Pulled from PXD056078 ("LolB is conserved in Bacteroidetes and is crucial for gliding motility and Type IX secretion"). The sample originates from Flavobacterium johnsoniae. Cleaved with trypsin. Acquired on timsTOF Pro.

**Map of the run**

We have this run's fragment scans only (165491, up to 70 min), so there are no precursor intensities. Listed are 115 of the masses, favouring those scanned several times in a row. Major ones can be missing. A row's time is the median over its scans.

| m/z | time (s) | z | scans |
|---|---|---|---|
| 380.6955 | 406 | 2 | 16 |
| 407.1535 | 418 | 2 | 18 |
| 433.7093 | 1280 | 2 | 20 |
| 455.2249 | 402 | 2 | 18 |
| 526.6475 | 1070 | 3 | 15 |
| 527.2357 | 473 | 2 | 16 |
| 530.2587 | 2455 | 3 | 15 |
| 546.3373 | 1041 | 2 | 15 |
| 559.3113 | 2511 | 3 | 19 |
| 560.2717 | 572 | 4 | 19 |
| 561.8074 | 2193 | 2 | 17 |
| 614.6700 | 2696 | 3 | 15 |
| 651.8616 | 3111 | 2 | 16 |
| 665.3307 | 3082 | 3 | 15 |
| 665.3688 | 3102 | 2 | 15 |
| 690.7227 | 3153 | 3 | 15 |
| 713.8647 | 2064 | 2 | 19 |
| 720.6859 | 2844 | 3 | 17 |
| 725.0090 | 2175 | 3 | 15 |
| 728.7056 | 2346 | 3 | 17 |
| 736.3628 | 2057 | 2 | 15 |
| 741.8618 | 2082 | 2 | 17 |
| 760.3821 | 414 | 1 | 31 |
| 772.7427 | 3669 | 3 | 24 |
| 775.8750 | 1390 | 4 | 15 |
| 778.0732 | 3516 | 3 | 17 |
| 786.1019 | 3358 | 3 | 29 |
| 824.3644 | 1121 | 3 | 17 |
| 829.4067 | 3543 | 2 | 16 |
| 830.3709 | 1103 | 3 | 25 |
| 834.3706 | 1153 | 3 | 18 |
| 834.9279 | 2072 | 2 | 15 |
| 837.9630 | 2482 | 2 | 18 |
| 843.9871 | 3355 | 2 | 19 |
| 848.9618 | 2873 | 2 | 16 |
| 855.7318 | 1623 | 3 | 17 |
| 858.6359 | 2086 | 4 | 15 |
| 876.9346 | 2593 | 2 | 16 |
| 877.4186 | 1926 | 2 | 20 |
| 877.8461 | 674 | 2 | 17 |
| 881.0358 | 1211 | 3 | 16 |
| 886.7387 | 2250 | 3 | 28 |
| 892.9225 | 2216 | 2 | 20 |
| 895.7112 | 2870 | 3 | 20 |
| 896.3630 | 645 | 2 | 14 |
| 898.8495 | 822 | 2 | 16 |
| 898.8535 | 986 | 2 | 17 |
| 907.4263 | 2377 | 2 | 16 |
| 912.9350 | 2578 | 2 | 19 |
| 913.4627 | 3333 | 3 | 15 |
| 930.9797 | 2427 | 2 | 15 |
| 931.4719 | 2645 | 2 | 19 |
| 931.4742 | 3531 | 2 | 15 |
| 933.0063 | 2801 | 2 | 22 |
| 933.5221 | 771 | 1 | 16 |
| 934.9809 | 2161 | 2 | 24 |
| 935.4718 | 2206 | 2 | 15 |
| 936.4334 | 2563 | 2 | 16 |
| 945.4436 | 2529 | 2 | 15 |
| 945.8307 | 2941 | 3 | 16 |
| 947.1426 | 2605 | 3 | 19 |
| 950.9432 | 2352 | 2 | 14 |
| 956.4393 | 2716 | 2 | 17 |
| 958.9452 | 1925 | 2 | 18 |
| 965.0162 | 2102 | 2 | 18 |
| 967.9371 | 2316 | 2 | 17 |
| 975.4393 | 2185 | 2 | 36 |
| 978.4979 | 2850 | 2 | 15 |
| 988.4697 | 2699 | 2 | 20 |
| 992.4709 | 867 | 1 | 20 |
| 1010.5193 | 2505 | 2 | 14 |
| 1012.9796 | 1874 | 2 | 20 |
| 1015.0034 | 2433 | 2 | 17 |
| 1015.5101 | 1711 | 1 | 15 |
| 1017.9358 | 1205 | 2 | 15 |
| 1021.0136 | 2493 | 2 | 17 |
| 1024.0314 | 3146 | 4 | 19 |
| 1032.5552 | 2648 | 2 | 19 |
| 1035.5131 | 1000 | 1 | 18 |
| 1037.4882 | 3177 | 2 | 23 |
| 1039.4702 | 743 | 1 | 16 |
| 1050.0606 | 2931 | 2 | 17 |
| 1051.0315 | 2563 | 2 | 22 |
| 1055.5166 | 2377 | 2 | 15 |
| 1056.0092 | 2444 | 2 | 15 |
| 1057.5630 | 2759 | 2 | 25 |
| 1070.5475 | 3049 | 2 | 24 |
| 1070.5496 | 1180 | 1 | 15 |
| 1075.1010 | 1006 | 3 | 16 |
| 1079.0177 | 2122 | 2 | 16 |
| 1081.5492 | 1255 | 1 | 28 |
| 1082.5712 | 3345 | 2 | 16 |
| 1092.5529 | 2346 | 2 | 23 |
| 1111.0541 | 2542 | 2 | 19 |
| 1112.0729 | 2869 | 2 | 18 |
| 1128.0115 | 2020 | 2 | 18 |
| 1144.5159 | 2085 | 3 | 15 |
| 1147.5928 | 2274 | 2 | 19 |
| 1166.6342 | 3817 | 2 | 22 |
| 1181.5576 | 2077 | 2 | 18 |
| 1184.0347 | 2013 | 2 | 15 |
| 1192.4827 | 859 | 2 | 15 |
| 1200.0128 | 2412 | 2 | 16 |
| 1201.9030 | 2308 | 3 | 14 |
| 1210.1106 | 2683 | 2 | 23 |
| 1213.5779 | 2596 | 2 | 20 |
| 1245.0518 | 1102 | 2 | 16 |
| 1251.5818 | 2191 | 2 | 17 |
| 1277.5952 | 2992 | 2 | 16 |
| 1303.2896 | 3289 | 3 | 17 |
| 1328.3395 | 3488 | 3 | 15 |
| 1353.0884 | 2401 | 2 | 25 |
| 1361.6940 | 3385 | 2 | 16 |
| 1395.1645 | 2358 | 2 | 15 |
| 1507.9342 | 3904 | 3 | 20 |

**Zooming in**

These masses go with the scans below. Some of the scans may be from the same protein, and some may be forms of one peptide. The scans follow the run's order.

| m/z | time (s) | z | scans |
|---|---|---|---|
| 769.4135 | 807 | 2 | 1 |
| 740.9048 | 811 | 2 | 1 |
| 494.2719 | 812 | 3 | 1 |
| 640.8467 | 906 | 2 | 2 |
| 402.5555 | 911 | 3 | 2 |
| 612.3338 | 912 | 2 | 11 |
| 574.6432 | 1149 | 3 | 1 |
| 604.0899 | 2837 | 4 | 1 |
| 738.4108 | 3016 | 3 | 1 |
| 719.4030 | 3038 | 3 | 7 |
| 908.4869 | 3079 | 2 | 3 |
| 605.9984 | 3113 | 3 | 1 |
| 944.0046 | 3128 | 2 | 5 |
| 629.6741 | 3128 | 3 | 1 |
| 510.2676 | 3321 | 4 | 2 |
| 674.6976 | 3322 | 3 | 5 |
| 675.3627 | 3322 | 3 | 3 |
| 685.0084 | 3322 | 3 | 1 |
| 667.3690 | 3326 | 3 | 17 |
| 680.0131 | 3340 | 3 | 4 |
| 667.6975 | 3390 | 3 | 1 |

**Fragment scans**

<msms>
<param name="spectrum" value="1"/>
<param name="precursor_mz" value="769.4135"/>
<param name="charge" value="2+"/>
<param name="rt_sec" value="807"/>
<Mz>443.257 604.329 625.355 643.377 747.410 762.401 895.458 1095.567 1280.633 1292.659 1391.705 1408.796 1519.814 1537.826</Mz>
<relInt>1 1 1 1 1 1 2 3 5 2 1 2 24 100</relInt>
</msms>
Interpreted peaks: y5 604.329; y8 895.458; y10 1095.567; y12 1408.796; b3 443.257; b5 643.377; b11 1292.659; b12 1391.705; b5-H2O 625.355; prec 1537.826
Best match: EK(cam)KSLGYATQEVK (20%) or EKK(cam)SLGYATQEVK (20%)
The fragments leave the site open.
Source protein: SusC-like TonB-dependent receptor (Fjoh_0403, A5FMY7), if the peptide is right

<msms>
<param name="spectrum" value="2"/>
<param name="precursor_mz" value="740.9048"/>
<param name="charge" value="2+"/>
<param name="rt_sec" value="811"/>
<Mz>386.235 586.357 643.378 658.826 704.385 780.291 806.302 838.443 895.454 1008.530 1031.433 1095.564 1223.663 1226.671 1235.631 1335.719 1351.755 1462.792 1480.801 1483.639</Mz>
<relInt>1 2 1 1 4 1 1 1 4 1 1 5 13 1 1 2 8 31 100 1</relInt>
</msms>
Interpreted peaks: y7 838.443; y8 895.454; y9 1008.530; y10 1095.564; y11 1223.663; y12 1351.755; b3 386.235; b5 586.357; b6 643.378; b11 1235.631; prec 1480.801
Best match: EKKSLGYATQEVK (99%)
Source protein: SusC-like TonB-dependent receptor (Fjoh_0403, A5FMY7)

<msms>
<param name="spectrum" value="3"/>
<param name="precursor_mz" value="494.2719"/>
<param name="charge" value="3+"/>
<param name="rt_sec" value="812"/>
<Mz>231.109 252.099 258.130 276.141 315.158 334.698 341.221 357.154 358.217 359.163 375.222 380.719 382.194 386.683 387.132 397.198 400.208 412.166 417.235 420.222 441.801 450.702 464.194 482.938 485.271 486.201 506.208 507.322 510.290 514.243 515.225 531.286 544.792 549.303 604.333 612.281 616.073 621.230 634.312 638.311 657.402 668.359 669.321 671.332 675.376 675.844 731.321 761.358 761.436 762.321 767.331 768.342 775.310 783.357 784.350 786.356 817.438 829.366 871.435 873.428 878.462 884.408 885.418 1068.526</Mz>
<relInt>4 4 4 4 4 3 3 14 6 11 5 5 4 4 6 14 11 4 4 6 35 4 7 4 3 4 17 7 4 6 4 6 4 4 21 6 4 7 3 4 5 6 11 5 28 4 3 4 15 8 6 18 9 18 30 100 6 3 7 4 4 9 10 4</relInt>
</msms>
Interpreted peaks: y3 375.222; y5 604.333; y6 675.376; y4-H2O 485.271; b10-H2O^2 544.792
Best match: EKKSLGYATQEVK (90%)
Source protein: SusC-like TonB-dependent receptor (Fjoh_0403, A5FMY7)

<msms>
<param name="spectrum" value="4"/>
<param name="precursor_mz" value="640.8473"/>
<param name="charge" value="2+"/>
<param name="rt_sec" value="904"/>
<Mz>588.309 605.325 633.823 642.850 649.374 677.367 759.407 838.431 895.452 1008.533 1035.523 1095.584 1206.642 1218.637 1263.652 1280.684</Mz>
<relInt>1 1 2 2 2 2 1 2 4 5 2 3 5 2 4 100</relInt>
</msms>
Interpreted peaks: y7 838.431; y8 895.452; y9 1008.533; y10 1095.584; b6 677.367; b9 1035.523; b5-H2O 588.309; a6 649.374; prec 1280.684
Best match: K(cam)SLGYATQEVK (35%)
Source protein: SusC-like TonB-dependent receptor (Fjoh_0403, A5FMY7), if the peptide is right

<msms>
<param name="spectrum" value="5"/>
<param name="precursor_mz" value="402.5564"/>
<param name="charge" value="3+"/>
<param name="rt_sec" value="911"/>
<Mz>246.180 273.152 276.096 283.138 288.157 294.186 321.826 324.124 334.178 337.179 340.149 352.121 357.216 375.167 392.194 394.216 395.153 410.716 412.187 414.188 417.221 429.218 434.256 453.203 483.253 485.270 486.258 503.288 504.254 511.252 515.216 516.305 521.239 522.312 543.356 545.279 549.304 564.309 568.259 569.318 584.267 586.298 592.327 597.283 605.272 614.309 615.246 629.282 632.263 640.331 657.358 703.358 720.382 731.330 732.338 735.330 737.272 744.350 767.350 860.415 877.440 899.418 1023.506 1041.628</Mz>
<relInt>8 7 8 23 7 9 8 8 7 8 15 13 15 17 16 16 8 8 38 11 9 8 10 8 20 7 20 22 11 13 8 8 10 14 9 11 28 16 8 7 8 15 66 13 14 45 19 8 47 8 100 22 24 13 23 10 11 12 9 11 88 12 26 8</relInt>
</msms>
Interpreted peaks: y2 246.180; y4 503.288; y6 657.358; y7^2 410.716; y8 877.440; b5 549.304; y3-H2O 357.216; y4-H2O 485.270; y4-NH3 486.258; y6-NH3 640.331; y8-NH3 860.415; internal AT(-h2o)Q 283.138; internal LGY 334.178; internal GYAT(-h2o) 375.167
Best match: KSLGYAT(-h2o)QEVK (90%)
Source protein: SusC-like TonB-dependent receptor (Fjoh_0403, A5FMY7)

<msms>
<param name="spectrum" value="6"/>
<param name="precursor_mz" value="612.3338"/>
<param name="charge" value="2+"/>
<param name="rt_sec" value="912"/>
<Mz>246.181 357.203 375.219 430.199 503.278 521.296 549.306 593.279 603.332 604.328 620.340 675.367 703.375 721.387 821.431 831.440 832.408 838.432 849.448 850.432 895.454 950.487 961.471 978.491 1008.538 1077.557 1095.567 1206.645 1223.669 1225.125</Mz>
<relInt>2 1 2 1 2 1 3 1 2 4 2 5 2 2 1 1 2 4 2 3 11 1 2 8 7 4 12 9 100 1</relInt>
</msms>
Relative to scan 5, the neutral mass is about 18.01 Da heavier. Recurring here: scan 5's b5, y2 and y4. Shifted by that mass: scan 5's y6 to 675.367, y8 to 895.454.
Interpreted peaks: y2 246.181; y3 375.219; y4 503.278; y5 604.328; y6 675.367; y7 838.432; y8 895.454; y9 1008.538; y10 1095.567; b5 549.306; b6 620.340; b7 721.387; b8 849.448; b9 978.491; b10 1077.557; b7-H2O 703.375; b8-H2O 831.440; b8-NH3 832.408; b9-NH3 961.471; prec-H2O^2 603.332; prec 1223.669
Best match: KSLGYATQEVK (99%)
Source protein: SusC-like TonB-dependent receptor (Fjoh_0403, A5FMY7)

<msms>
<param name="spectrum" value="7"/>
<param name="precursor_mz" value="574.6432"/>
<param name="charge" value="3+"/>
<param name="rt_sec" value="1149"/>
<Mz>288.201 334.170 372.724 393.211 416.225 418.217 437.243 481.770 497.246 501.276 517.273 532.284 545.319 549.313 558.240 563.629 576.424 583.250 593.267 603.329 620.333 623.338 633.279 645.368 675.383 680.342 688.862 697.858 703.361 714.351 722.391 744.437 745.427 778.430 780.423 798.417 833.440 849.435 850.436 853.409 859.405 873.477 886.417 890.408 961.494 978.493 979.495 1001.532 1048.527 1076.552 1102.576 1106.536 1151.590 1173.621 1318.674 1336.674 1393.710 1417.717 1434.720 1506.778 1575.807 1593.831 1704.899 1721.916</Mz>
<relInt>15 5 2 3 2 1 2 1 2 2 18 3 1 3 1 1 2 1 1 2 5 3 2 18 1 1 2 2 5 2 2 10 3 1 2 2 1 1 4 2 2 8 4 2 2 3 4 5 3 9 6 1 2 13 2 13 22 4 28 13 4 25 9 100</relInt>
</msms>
Against scan 6, the neutral mass is about 498.25 Da heavier. The peaks in common include scan 6's b5, b6, b8 and b9. Shifted by that mass: that scan's y2 to 744.437 (y7 here), y3 to 873.477 (y8 here), y4 to 1001.532 (y9 here), y5 to 1102.576 (y10 here), y6 to 1173.621 (y11 here).
Interpreted peaks: y2 288.201; y5 517.273; y6 645.368; y7 744.437; y7^2 372.724; y8 873.477; y8^2 437.243; y9 1001.532; y9^2 501.276; y10 1102.576; y11 1173.621; y12 1336.674; y13 1393.710; y14 1506.778; y15 1593.831; b5 549.313; b6 620.333; b8 849.435; b9 978.493; b11^2 603.329; b14 1434.720; y12-H2O 1318.674; y15-H2O 1575.807; b5-NH3 532.284; b8-H2O^2 416.225; b12-NH3^2 623.338; b14-NH3 1417.717; prec 1721.916; b9 isotope 979.495
Best match: KSLGYATQEVKGGDLR (99%)
Source protein: SusC-like TonB-dependent receptor (Fjoh_0403, A5FMY7)

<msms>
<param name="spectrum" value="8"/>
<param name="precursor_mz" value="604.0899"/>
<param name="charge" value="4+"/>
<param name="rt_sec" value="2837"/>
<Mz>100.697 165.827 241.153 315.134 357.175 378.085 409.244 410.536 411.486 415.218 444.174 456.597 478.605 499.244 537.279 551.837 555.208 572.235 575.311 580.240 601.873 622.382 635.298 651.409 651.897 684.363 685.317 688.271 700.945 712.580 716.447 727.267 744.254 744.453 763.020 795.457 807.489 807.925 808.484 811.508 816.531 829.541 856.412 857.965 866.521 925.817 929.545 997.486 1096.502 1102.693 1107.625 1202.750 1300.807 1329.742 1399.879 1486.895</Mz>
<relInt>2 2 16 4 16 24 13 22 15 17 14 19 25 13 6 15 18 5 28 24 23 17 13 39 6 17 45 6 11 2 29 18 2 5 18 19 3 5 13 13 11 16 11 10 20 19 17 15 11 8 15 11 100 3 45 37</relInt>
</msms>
Interpreted peaks: y6 716.447; y7 829.541; y10^2 551.837; y12 1300.807; y13 1399.879; y14 1486.895; y15^2 808.484; y17^2 929.545; b4 357.175; b7 685.317; y7-H2O 811.508; b11-NH3 1096.502; internal DAQ 315.134; internal DAQE 444.174
Best match: LAGDAQELESVVVTTALGVKREK (90%)
Source protein: SusC-like TonB-dependent receptor (Fjoh_0403, A5FMY7)

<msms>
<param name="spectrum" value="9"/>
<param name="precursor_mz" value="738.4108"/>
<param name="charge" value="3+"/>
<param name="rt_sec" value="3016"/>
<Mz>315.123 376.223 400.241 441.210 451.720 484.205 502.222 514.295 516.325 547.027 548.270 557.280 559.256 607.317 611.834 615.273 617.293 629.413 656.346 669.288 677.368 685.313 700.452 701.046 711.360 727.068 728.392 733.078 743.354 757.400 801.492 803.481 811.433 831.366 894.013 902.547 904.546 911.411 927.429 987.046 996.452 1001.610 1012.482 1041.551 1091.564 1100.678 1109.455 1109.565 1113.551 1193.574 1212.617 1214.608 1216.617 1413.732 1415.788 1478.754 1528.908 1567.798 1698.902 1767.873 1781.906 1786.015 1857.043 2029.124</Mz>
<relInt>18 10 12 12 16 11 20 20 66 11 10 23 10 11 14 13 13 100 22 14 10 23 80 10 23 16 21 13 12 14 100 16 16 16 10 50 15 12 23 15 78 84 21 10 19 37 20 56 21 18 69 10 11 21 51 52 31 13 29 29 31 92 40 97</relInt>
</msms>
Relative to scan 8, this peptide measures about 200.12 Da lighter. Shared peaks include that scan's b7. Moved by the same mass: scan 8's y6 to 516.325 (y4 here), y7 to 629.413 (y5 here), y12 to 1100.678 (y10 here).
Interpreted peaks: y4 516.325; y5 629.413; y6 700.452; y7 801.492; y8 902.547; y9 1001.610; y10 1100.678; y14 1528.908; y16 1786.015; y17 1857.043; y19 2029.124; b7 685.313; b9 927.429; b11 1113.551; b12 1212.617; y20-H2O^2 1041.551; b10-H2O 996.452; b16-NH3 1567.798
Best match: LAGDAQELESVVVTTALGVK(cam)R (70%)
Source protein: SusC-like TonB-dependent receptor (Fjoh_0403, A5FMY7), if the peptide is right

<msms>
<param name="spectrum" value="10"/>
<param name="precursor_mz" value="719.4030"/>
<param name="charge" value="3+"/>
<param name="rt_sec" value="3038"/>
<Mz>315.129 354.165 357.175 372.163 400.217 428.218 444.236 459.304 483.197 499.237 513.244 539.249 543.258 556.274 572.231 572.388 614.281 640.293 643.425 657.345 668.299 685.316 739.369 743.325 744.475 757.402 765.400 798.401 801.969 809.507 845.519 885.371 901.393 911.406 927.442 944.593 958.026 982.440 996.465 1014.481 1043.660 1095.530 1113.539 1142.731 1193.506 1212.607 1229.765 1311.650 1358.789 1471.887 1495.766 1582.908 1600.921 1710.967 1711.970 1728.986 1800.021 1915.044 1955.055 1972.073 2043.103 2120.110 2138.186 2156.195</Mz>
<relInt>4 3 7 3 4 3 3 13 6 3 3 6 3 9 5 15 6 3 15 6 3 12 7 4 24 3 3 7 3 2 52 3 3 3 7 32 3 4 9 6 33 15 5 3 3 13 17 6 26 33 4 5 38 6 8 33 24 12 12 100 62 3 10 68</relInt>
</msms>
Against scan 8, this peptide measures about 257.14 Da lighter. The peaks in common include that scan's b4 and b7. Moved by the same mass: that scan's y6 to 459.304 (y4 here), y7 to 572.388 (y5 here), y12 to 1043.660 (y10 here), y13 to 1142.731 (y11 here), y14 to 1229.765 (y12 here).
Interpreted peaks: y4 459.304; y5 572.388; y6 643.425; y7 744.475; y8 845.519; y9 944.593; y10 1043.660; y11 1142.731; y12 1229.765; y13 1358.789; y14 1471.887; y15 1600.921; y16 1728.986; y17 1800.021; y18 1915.044; y18^2 958.026; y19 1972.073; y20 2043.103; b4 357.175; b5 428.218; b6 556.274; b7 685.316; b8 798.401; b9 927.442; b10 1014.481; b11 1113.539; b12 1212.607; y15-H2O 1582.908; y16-H2O 1710.967; y16-NH3 1711.970; y19-NH3 1955.055; b6-NH3 539.249; b7-NH3 668.299; b10-H2O 996.465; b11-H2O 1095.530; b15-H2O 1495.766; a5 400.217; prec 2156.195; internal DAQ 315.129
Best match: LAGDAQELESVVVTTALGVKR (99%)
Source protein: SusC-like TonB-dependent receptor (Fjoh_0403, A5FMY7)

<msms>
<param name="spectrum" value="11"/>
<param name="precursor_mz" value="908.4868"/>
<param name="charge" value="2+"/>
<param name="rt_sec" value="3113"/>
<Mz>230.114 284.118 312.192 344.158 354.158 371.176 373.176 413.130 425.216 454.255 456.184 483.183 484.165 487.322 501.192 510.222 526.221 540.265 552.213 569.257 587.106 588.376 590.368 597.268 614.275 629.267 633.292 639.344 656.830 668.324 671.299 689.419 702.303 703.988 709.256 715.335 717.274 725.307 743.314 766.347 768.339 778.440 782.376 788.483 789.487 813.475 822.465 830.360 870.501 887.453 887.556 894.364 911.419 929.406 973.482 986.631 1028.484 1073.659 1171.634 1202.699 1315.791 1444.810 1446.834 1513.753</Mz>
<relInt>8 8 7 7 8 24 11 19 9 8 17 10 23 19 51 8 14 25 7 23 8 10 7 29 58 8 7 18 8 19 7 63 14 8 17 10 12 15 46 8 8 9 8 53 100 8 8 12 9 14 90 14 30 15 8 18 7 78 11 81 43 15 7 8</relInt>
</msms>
Interpreted peaks: y5 487.322; y6 588.376; y7 689.419; y8 788.483; y9 887.556; y10 986.631; y11 1073.659; y12 1202.699; y13 1315.791; y14 1444.810; y16^2 822.465; b5 501.192; b6 614.275; b7 743.314; b8 830.360; b9 929.406; b10 1028.484; b15 1513.753; y15-NH3^2 778.440; y16-H2O^2 813.475; b5-H2O 483.183; b5-NH3 484.165; b7-H2O 725.307; b9-H2O 911.419
Best match: GDAQELESVVVTTALGVK (99%)
Source protein: SusC-like TonB-dependent receptor (Fjoh_0403, A5FMY7)

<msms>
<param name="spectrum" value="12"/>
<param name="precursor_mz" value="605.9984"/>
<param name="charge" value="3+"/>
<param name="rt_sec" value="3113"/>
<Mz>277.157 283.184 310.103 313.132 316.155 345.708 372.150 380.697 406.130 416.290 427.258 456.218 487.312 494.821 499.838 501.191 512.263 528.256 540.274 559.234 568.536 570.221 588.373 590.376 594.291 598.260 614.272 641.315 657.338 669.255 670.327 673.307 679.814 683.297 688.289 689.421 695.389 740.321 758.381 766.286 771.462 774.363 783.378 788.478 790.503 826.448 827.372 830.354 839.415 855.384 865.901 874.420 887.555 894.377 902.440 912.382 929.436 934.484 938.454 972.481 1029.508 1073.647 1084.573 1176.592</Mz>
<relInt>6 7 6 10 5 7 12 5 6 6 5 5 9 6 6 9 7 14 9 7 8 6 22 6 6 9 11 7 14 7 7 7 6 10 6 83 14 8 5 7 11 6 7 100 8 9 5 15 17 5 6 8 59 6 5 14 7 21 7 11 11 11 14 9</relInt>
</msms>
The same neutral mass as scan 11, at another charge and at about the same time. Recurring here: scan 11's b5, b6, b8, y6, y7, y8, y9 and y11.
Interpreted peaks: y4 416.290; y6 588.373; y7 689.421; y8 788.478; y9 887.555; y11 1073.647; b4 372.150; b5 501.191; b6 614.272; b8 830.354; b9 929.436; y8-NH3 771.462; b9-NH3 912.382
Best match: GDAQELESVVVTTALGVK (99%)
Source protein: SusC-like TonB-dependent receptor (Fjoh_0403, A5FMY7)

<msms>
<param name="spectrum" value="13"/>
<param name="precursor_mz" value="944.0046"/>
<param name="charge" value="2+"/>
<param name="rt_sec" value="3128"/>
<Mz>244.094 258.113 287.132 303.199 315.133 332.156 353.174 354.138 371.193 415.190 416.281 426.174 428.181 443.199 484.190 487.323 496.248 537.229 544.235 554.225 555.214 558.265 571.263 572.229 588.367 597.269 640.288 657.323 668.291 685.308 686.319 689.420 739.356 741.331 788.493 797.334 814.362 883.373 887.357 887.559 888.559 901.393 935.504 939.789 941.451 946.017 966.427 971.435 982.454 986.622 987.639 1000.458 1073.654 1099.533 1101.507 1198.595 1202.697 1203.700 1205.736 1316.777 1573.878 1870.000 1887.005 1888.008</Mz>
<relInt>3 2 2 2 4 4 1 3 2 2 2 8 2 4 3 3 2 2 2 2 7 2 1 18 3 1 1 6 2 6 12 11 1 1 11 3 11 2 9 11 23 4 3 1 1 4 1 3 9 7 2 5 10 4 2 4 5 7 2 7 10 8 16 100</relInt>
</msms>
Relative to scan 12, the neutral mass is about 71.02 Da heavier. Shared peaks include that scan's y4, y6, y7, y8, y9 and y11. Shifted by that mass: that scan's b6 to 685.308 (b7 here), b8 to 901.393 (b9 here), b9 to 1000.458 (b10 here).
Interpreted peaks: y3 303.199; y4 416.281; y5 487.323; y6 588.367; y7 689.420; y8 788.493; y9 887.559; y10 986.622; y11 1073.654; y12 1202.697; b3 244.094; b4 315.133; b6 572.229; b7 685.308; b8 814.362; b9 901.393; b10 1000.458; b11 1099.533; b12 1198.595; b6-H2O 554.225; b6-NH3 555.214; b7-NH3 668.291; b8-NH3 797.334; b9-H2O 883.373; b10-H2O 982.454; a6 544.235; a7 657.323; prec-NH3^2 935.504; prec 1887.005; internal QEL 371.193; y12 isotope 1203.700
Best match: AGDAQELESVVVTTALGVK (99%)
Source protein: SusC-like TonB-dependent receptor (Fjoh_0403, A5FMY7)

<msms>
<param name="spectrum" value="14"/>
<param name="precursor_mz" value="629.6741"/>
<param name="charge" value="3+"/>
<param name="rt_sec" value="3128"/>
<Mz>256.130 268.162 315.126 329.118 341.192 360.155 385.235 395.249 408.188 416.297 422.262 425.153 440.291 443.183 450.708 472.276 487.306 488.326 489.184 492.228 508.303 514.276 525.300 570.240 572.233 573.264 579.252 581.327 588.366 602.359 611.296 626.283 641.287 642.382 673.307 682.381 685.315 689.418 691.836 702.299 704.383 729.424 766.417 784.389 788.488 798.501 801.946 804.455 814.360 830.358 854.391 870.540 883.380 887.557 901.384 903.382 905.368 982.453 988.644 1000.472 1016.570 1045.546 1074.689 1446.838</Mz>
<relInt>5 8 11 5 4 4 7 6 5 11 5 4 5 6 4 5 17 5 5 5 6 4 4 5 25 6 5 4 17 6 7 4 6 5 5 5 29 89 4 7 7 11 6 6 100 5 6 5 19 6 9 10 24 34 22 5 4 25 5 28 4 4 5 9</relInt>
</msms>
The same neutral mass as scan 13, at another charge and at about the same time. The peaks in common include that scan's b7, b8, b9, b10, y6, y7, y8 and y9.
Interpreted peaks: y6 588.366; y7 689.418; y8 788.488; y9 887.557; b4 315.126; b5 443.183; b6 572.233; b7 685.315; b8 814.360; b9 901.384; b10 1000.472; y9-NH3 870.540; b9-H2O 883.380; b10-H2O 982.453
Best match: AGDAQELESVVVTTALGVK (99%)
Source protein: SusC-like TonB-dependent receptor (Fjoh_0403, A5FMY7)

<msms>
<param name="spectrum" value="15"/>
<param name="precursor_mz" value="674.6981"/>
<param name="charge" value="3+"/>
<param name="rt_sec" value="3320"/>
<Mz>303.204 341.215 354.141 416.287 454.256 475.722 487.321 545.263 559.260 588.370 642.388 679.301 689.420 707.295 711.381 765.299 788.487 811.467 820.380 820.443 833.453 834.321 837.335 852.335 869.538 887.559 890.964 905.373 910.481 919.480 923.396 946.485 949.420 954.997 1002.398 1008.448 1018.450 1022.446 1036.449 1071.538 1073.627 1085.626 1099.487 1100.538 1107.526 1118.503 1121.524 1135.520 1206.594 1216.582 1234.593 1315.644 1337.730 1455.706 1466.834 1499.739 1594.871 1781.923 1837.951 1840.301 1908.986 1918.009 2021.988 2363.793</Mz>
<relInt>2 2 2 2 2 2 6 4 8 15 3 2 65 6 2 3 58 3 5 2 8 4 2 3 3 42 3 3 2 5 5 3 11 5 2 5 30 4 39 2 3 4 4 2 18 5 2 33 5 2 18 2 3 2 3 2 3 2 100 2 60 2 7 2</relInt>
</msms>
Against scan 10, the neutral mass is about 134.11 Da lighter. Moved by the same mass, divided by the ion's charge: scan 10's y16 to 1594.871 (y15 here), y18^2 to 890.964 (y17^2 here), y19 to 1837.951 (y18 here), y20 to 1908.986 (y19 here).
Interpreted peaks: y3 303.204; y4 416.287; y5 487.321; y6 588.370; y7 689.420; y8 788.487; y9 887.559; y15 1594.871; y16^2 833.453; y17^2 890.964; y18 1837.951; y18^2 919.480; y19 1908.986; y19^2 954.997; b7 707.295; b8 820.380; b9 949.420; b10 1036.449; b11 1135.520; b12 1234.593; y9-H2O 869.538; y18-H2O^2 910.481; y19-NH3^2 946.485; b10-H2O 1018.450; b11-NH3 1118.503; b12-H2O 1216.582; b13-H2O 1315.644; a7 679.301; a11 1107.526; a12 1206.594; internal ALGV 341.215
Best match: LAGDAQELESVVVTTALGVK with a sodium ion in place of a proton (+21.982 Da); the site is not settled (90%)
Source protein: SusC-like TonB-dependent receptor (Fjoh_0403, A5FMY7)

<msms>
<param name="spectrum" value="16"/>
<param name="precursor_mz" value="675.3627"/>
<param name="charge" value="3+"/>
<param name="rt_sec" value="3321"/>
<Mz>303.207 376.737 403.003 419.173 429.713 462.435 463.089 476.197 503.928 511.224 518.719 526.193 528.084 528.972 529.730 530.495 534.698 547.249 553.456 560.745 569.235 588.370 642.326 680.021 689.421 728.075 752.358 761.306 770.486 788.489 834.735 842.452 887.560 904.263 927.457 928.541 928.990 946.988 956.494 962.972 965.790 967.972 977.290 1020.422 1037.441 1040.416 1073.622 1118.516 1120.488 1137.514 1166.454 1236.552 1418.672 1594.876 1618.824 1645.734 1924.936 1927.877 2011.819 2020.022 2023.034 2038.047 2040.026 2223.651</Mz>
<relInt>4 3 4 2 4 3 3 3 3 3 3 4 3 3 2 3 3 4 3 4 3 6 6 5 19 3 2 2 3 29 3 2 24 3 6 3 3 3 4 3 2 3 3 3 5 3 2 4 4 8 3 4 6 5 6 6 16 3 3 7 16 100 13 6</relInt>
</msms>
Interpreted peaks: y3 303.207; y6 588.370; y7 689.421; y8 788.489; y9 887.560; b11 1137.514; b12 1236.552; y8-H2O 770.486; y19-H2O^2 946.988; b10-H2O 1020.422; b11-NH3 1120.488; b14-H2O 1418.672
Best match: LAGDAQELESVVVTTALGVK and an aluminium ion in place of three protons (+23.958 Da), position not fixed by the fragments (40%)
Source protein: SusC-like TonB-dependent receptor (Fjoh_0403, A5FMY7), if the peptide is right

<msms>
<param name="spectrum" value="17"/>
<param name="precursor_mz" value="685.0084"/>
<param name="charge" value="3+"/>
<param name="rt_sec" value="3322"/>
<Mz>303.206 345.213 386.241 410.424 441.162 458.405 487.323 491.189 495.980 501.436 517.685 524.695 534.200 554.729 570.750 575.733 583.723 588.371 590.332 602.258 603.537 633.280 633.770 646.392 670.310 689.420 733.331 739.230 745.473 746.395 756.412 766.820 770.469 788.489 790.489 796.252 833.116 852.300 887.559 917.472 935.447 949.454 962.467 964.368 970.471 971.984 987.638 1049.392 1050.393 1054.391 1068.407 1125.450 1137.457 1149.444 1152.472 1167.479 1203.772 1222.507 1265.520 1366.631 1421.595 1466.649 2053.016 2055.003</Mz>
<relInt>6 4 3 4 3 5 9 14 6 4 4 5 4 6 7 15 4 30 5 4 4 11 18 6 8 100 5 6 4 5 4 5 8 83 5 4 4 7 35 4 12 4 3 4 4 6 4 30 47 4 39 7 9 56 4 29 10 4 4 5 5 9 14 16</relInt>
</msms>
Interpreted peaks: y3 303.206; y5 487.323; y6 588.371; y7 689.420; y7^2 345.213; y8 788.489; y9 887.559; y19^2 970.471; b12 1265.520; y8-H2O 770.469; y8-NH3^2 386.241; b11-NH3 1149.444; prec 2053.016
Best match: LAGDAQELESVVVTTALGVK with an iron(III) ion in place of three protons (+52.911 Da); the site is not settled (40%)
Source protein: SusC-like TonB-dependent receptor (Fjoh_0403, A5FMY7), if the peptide is right

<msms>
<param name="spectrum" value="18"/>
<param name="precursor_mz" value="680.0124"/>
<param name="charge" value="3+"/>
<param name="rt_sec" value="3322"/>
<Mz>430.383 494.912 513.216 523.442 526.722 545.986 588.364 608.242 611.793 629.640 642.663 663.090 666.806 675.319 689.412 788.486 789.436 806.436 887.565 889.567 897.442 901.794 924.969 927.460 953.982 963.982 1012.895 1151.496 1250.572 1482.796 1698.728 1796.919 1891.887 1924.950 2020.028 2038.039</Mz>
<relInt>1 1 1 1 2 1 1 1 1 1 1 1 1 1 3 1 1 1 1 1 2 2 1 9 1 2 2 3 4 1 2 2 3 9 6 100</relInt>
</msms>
Interpreted peaks: y6 588.364; y7 689.412; y8 788.486; y9 887.565; y14 1482.796; y17 1796.919; y18^2 927.460; y19 1924.950; b11 1151.496; b12 1250.572; y19-H2O^2 953.982; prec 2038.039
Best match: LAGDAQELESVVVTTALGVK plus a calcium ion in place of two protons (+37.947 Da), site not determined (40%)
Source protein: SusC-like TonB-dependent receptor (Fjoh_0403, A5FMY7), if the peptide is right

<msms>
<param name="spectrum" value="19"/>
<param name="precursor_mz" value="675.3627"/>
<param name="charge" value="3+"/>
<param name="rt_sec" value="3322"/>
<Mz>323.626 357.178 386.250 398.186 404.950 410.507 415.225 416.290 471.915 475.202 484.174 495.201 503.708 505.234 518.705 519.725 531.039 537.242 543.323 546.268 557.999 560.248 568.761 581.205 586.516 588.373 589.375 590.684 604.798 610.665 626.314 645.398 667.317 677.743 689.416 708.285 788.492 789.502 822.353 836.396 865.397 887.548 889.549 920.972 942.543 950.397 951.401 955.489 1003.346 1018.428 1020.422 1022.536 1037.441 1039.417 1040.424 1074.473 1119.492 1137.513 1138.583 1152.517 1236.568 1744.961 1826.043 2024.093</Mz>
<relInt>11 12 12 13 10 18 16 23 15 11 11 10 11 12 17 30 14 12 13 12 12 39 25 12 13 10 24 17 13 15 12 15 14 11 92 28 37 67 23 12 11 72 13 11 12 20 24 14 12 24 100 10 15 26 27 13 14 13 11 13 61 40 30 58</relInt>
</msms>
Interpreted peaks: y4 416.290; y6 588.373; y7 689.416; y8 788.492; y9 887.548; b4 357.178; b8 822.353; b9 951.401; b11 1137.513; b12 1236.568; b10-H2O 1020.422; b11-H2O 1119.492
Best match: LAGDAQELESVVVTTALGVK with an aluminium ion in place of three protons (+23.958 Da) (unlocalised) (40%)
Source protein: SusC-like TonB-dependent receptor (Fjoh_0403, A5FMY7), if the peptide is right

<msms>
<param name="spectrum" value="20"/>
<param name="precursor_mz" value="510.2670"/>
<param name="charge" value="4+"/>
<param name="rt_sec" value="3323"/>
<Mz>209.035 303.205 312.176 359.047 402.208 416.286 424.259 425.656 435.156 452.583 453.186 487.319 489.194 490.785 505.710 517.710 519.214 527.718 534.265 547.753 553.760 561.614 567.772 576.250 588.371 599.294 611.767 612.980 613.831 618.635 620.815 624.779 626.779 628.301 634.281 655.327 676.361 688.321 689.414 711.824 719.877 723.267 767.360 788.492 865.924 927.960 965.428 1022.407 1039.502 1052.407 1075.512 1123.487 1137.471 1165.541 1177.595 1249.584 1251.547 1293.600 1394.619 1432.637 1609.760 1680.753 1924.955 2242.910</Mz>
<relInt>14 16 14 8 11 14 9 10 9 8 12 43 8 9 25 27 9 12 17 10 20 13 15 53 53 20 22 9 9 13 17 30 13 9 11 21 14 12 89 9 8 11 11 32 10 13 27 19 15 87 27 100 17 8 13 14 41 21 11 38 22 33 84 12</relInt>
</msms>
Interpreted peaks: y3 303.205; y4 416.286; y5 487.319; y6 588.371; y7 689.414; y8 788.492; y19 1924.955; b7 723.267; b10 1052.407; b14-H2O 1432.637
Best match: LAGDAQELESVVVTTALGVK + a calcium ion in place of two protons (+37.947 Da) (site open) (40%)
Source protein: SusC-like TonB-dependent receptor (Fjoh_0403, A5FMY7), if the peptide is right

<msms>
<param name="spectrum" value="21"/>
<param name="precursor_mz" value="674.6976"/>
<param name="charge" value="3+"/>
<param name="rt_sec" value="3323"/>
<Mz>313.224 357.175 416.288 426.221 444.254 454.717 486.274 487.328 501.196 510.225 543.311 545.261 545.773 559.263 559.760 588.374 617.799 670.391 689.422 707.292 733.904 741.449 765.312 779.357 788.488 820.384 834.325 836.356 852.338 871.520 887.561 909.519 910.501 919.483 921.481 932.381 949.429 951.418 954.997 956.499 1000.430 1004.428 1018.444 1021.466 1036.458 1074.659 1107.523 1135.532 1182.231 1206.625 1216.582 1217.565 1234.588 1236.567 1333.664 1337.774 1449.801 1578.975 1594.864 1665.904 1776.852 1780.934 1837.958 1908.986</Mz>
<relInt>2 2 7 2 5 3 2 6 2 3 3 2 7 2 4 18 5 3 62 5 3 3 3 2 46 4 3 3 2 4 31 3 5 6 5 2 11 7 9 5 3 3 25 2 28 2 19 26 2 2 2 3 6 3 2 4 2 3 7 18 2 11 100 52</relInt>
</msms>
Same precursor as scan 15 and at about the same time. A modification may sit on another residue here, which would move the fragments between the two sites. The peaks in common include that scan's y7, y8, y9, y15, y18, y18^2, y19 and y19^2.
Interpreted peaks: y4 416.288; y5 487.328; y6 588.374; y7 689.422; y8 788.488; y9 887.561; y13 1337.774; y14^2 733.904; y15 1594.864; y16 1665.904; y17 1780.934; y18 1837.958; y18^2 919.483; y19 1908.986; y19^2 954.997; b4 357.175; b9 949.429; b10 1036.458; b11 1135.532; b12 1234.588; b13 1333.664; y14-NH3 1449.801; b9-NH3 932.381; b10-H2O 1018.444; b12-H2O 1216.582; b12-NH3 1217.565
Best match: LAGDAQELESVVVTTALGVK with a sodium ion in place of a proton (+21.982 Da); the site is not settled (90%)
Source protein: SusC-like TonB-dependent receptor (Fjoh_0403, A5FMY7)

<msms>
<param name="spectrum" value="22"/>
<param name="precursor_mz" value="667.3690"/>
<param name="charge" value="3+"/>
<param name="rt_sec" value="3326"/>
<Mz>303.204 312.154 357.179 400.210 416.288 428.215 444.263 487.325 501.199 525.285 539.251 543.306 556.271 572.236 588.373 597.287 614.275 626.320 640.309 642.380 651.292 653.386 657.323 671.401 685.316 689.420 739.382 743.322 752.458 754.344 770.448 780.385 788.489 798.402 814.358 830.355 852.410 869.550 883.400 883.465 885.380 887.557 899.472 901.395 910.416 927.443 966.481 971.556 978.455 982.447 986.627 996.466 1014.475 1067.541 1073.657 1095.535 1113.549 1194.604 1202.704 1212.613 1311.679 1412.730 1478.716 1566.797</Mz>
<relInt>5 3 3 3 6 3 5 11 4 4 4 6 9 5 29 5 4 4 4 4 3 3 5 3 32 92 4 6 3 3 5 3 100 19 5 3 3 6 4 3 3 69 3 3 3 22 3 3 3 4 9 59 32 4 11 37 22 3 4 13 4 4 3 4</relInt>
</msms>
Against scan 21, the neutral mass is about 21.99 Da lighter. The peaks in common include that scan's b4, y4, y5, y6, y7, y8 and y9. Moved by the same mass: that scan's b9 to 927.443, b10 to 1014.475, b11 to 1113.549, b12 to 1212.613, b13 to 1311.679.
Interpreted peaks: y3 303.204; y4 416.288; y5 487.325; y6 588.373; y7 689.420; y8 788.489; y9 887.557; y10 986.627; y11 1073.657; y12 1202.704; b4 357.179; b5 428.215; b6 556.271; b7 685.316; b8 798.402; b9 927.443; b10 1014.475; b11 1113.549; b12 1212.613; b13 1311.679; b14 1412.730; y9-H2O 869.550; b6-NH3 539.251; b8-H2O 780.385; b9-NH3 910.416; b10-H2O 996.466; b11-H2O 1095.535; b12-H2O 1194.604; b16-H2O 1566.797; a7 657.323
Best match: LAGDAQELESVVVTTALGVK (99%)
Source protein: SusC-like TonB-dependent receptor (Fjoh_0403, A5FMY7)

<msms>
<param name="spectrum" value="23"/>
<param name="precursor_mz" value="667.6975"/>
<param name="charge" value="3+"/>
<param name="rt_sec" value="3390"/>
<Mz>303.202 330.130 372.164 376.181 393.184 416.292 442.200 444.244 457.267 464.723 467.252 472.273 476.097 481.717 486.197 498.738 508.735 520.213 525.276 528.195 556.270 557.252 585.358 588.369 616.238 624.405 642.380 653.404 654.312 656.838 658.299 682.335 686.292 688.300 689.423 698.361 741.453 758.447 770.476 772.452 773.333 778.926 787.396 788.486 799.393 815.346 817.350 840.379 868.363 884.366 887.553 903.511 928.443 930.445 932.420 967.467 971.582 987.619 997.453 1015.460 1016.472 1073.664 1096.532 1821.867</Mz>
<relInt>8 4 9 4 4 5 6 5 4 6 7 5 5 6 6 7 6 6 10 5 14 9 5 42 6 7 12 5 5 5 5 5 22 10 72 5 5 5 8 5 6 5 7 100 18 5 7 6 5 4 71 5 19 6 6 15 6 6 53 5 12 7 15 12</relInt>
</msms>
Compared with scan 22, this peptide measures about 0.99 Da heavier. Shared peaks include scan 22's y3, y4, y6, y7, y8, y9 and y11. Moved by the same mass: that scan's b6 to 557.252, b7 to 686.292, b8 to 799.393, b9 to 928.443, b10 to 1015.460.
Interpreted peaks: y3 303.202; y4 416.292; y6 588.369; y7 689.423; y8 788.486; y9 887.553; y11 1073.664; b6 557.252; b7 686.292; b8 799.393; b9 928.443; b10 1015.460; y8-H2O 770.476; y15-NH3^2 778.926; b10-H2O 997.453; b11-H2O 1096.532; internal AQ(deam)E 330.130
Best match: LAGDAQ(deam)ELESVVVTTALGVK (85%)
Source protein: SusC-like TonB-dependent receptor (Fjoh_0403, A5FMY7)

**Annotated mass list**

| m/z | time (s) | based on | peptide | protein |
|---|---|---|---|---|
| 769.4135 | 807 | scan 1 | EK(cam)KSLGYATQEVK (only a guess) | SusC-like TonB-dependent receptor (A5FMY7), if the peptide is right |
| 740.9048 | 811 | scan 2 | EKKSLGYATQEVK | SusC-like TonB-dependent receptor (A5FMY7) |
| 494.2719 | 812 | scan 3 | EKKSLGYATQEVK | SusC-like TonB-dependent receptor (A5FMY7) |
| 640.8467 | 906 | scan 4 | K(cam)SLGYATQEVK (only a guess) | SusC-like TonB-dependent receptor (A5FMY7), if the peptide is right |
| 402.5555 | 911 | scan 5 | KSLGYAT(-h2o)QEVK | SusC-like TonB-dependent receptor (A5FMY7) |
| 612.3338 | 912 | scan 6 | KSLGYATQEVK | SusC-like TonB-dependent receptor (A5FMY7) |
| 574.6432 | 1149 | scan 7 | KSLGYATQEVKGGDLR | SusC-like TonB-dependent receptor (A5FMY7) |
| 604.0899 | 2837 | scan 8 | LAGDAQELESVVVTTALGVKREK | SusC-like TonB-dependent receptor (A5FMY7) |
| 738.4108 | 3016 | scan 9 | LAGDAQELESVVVTTALGVK(cam)R (uncertain) | SusC-like TonB-dependent receptor (A5FMY7), if the peptide is right |
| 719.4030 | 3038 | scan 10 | LAGDAQELESVVVTTALGVKR | SusC-like TonB-dependent receptor (A5FMY7) |
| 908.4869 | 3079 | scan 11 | GDAQELESVVVTTALGVK | SusC-like TonB-dependent receptor (A5FMY7) |
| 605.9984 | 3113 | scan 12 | GDAQELESVVVTTALGVK | SusC-like TonB-dependent receptor (A5FMY7) |
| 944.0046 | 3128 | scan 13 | AGDAQELESVVVTTALGVK | SusC-like TonB-dependent receptor (A5FMY7) |
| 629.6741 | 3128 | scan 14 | AGDAQELESVVVTTALGVK | SusC-like TonB-dependent receptor (A5FMY7) |
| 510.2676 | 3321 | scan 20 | LAGDAQELESVVVTTALGVK with a calcium ion in place of two protons (+37.947 Da) (unlocalised) (only a guess) | SusC-like TonB-dependent receptor (A5FMY7), if the peptide is right |
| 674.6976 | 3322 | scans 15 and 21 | LAGDAQELESVVVTTALGVK, carrying a sodium ion in place of a proton (+21.982 Da) at an undetermined site | SusC-like TonB-dependent receptor (A5FMY7) |
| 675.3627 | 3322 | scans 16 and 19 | LAGDAQELESVVVTTALGVK with an aluminium ion in place of three protons (+23.958 Da) (unlocalised) (only a guess) | SusC-like TonB-dependent receptor (A5FMY7), if the peptide is right |
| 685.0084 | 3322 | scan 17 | LAGDAQELESVVVTTALGVK with an iron(III) ion in place of three protons (+52.911 Da) (unlocalised) (only a guess) | SusC-like TonB-dependent receptor (A5FMY7), if the peptide is right |
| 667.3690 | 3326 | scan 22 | LAGDAQELESVVVTTALGVK | SusC-like TonB-dependent receptor (A5FMY7) |
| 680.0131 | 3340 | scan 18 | LAGDAQELESVVVTTALGVK plus a calcium ion in place of two protons (+37.947 Da), site not determined (only a guess) | SusC-like TonB-dependent receptor (A5FMY7), if the peptide is right |
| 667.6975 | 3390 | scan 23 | LAGDAQ(deam)ELESVVVTTALGVK | SusC-like TonB-dependent receptor (A5FMY7) |

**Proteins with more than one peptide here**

- Scans 2, 3, 5, 6, 7, 8, 10, 11, 12, 13, 14, 15, 21, 22 and 23: 8 peptides of SusC-like TonB-dependent receptor (Fjoh_0403, A5FMY7). These scans cover residues 94-132 of its 1083 residues. Scans 1, 4, 9, 16, 17, 18, 19 and 20 may belong here too.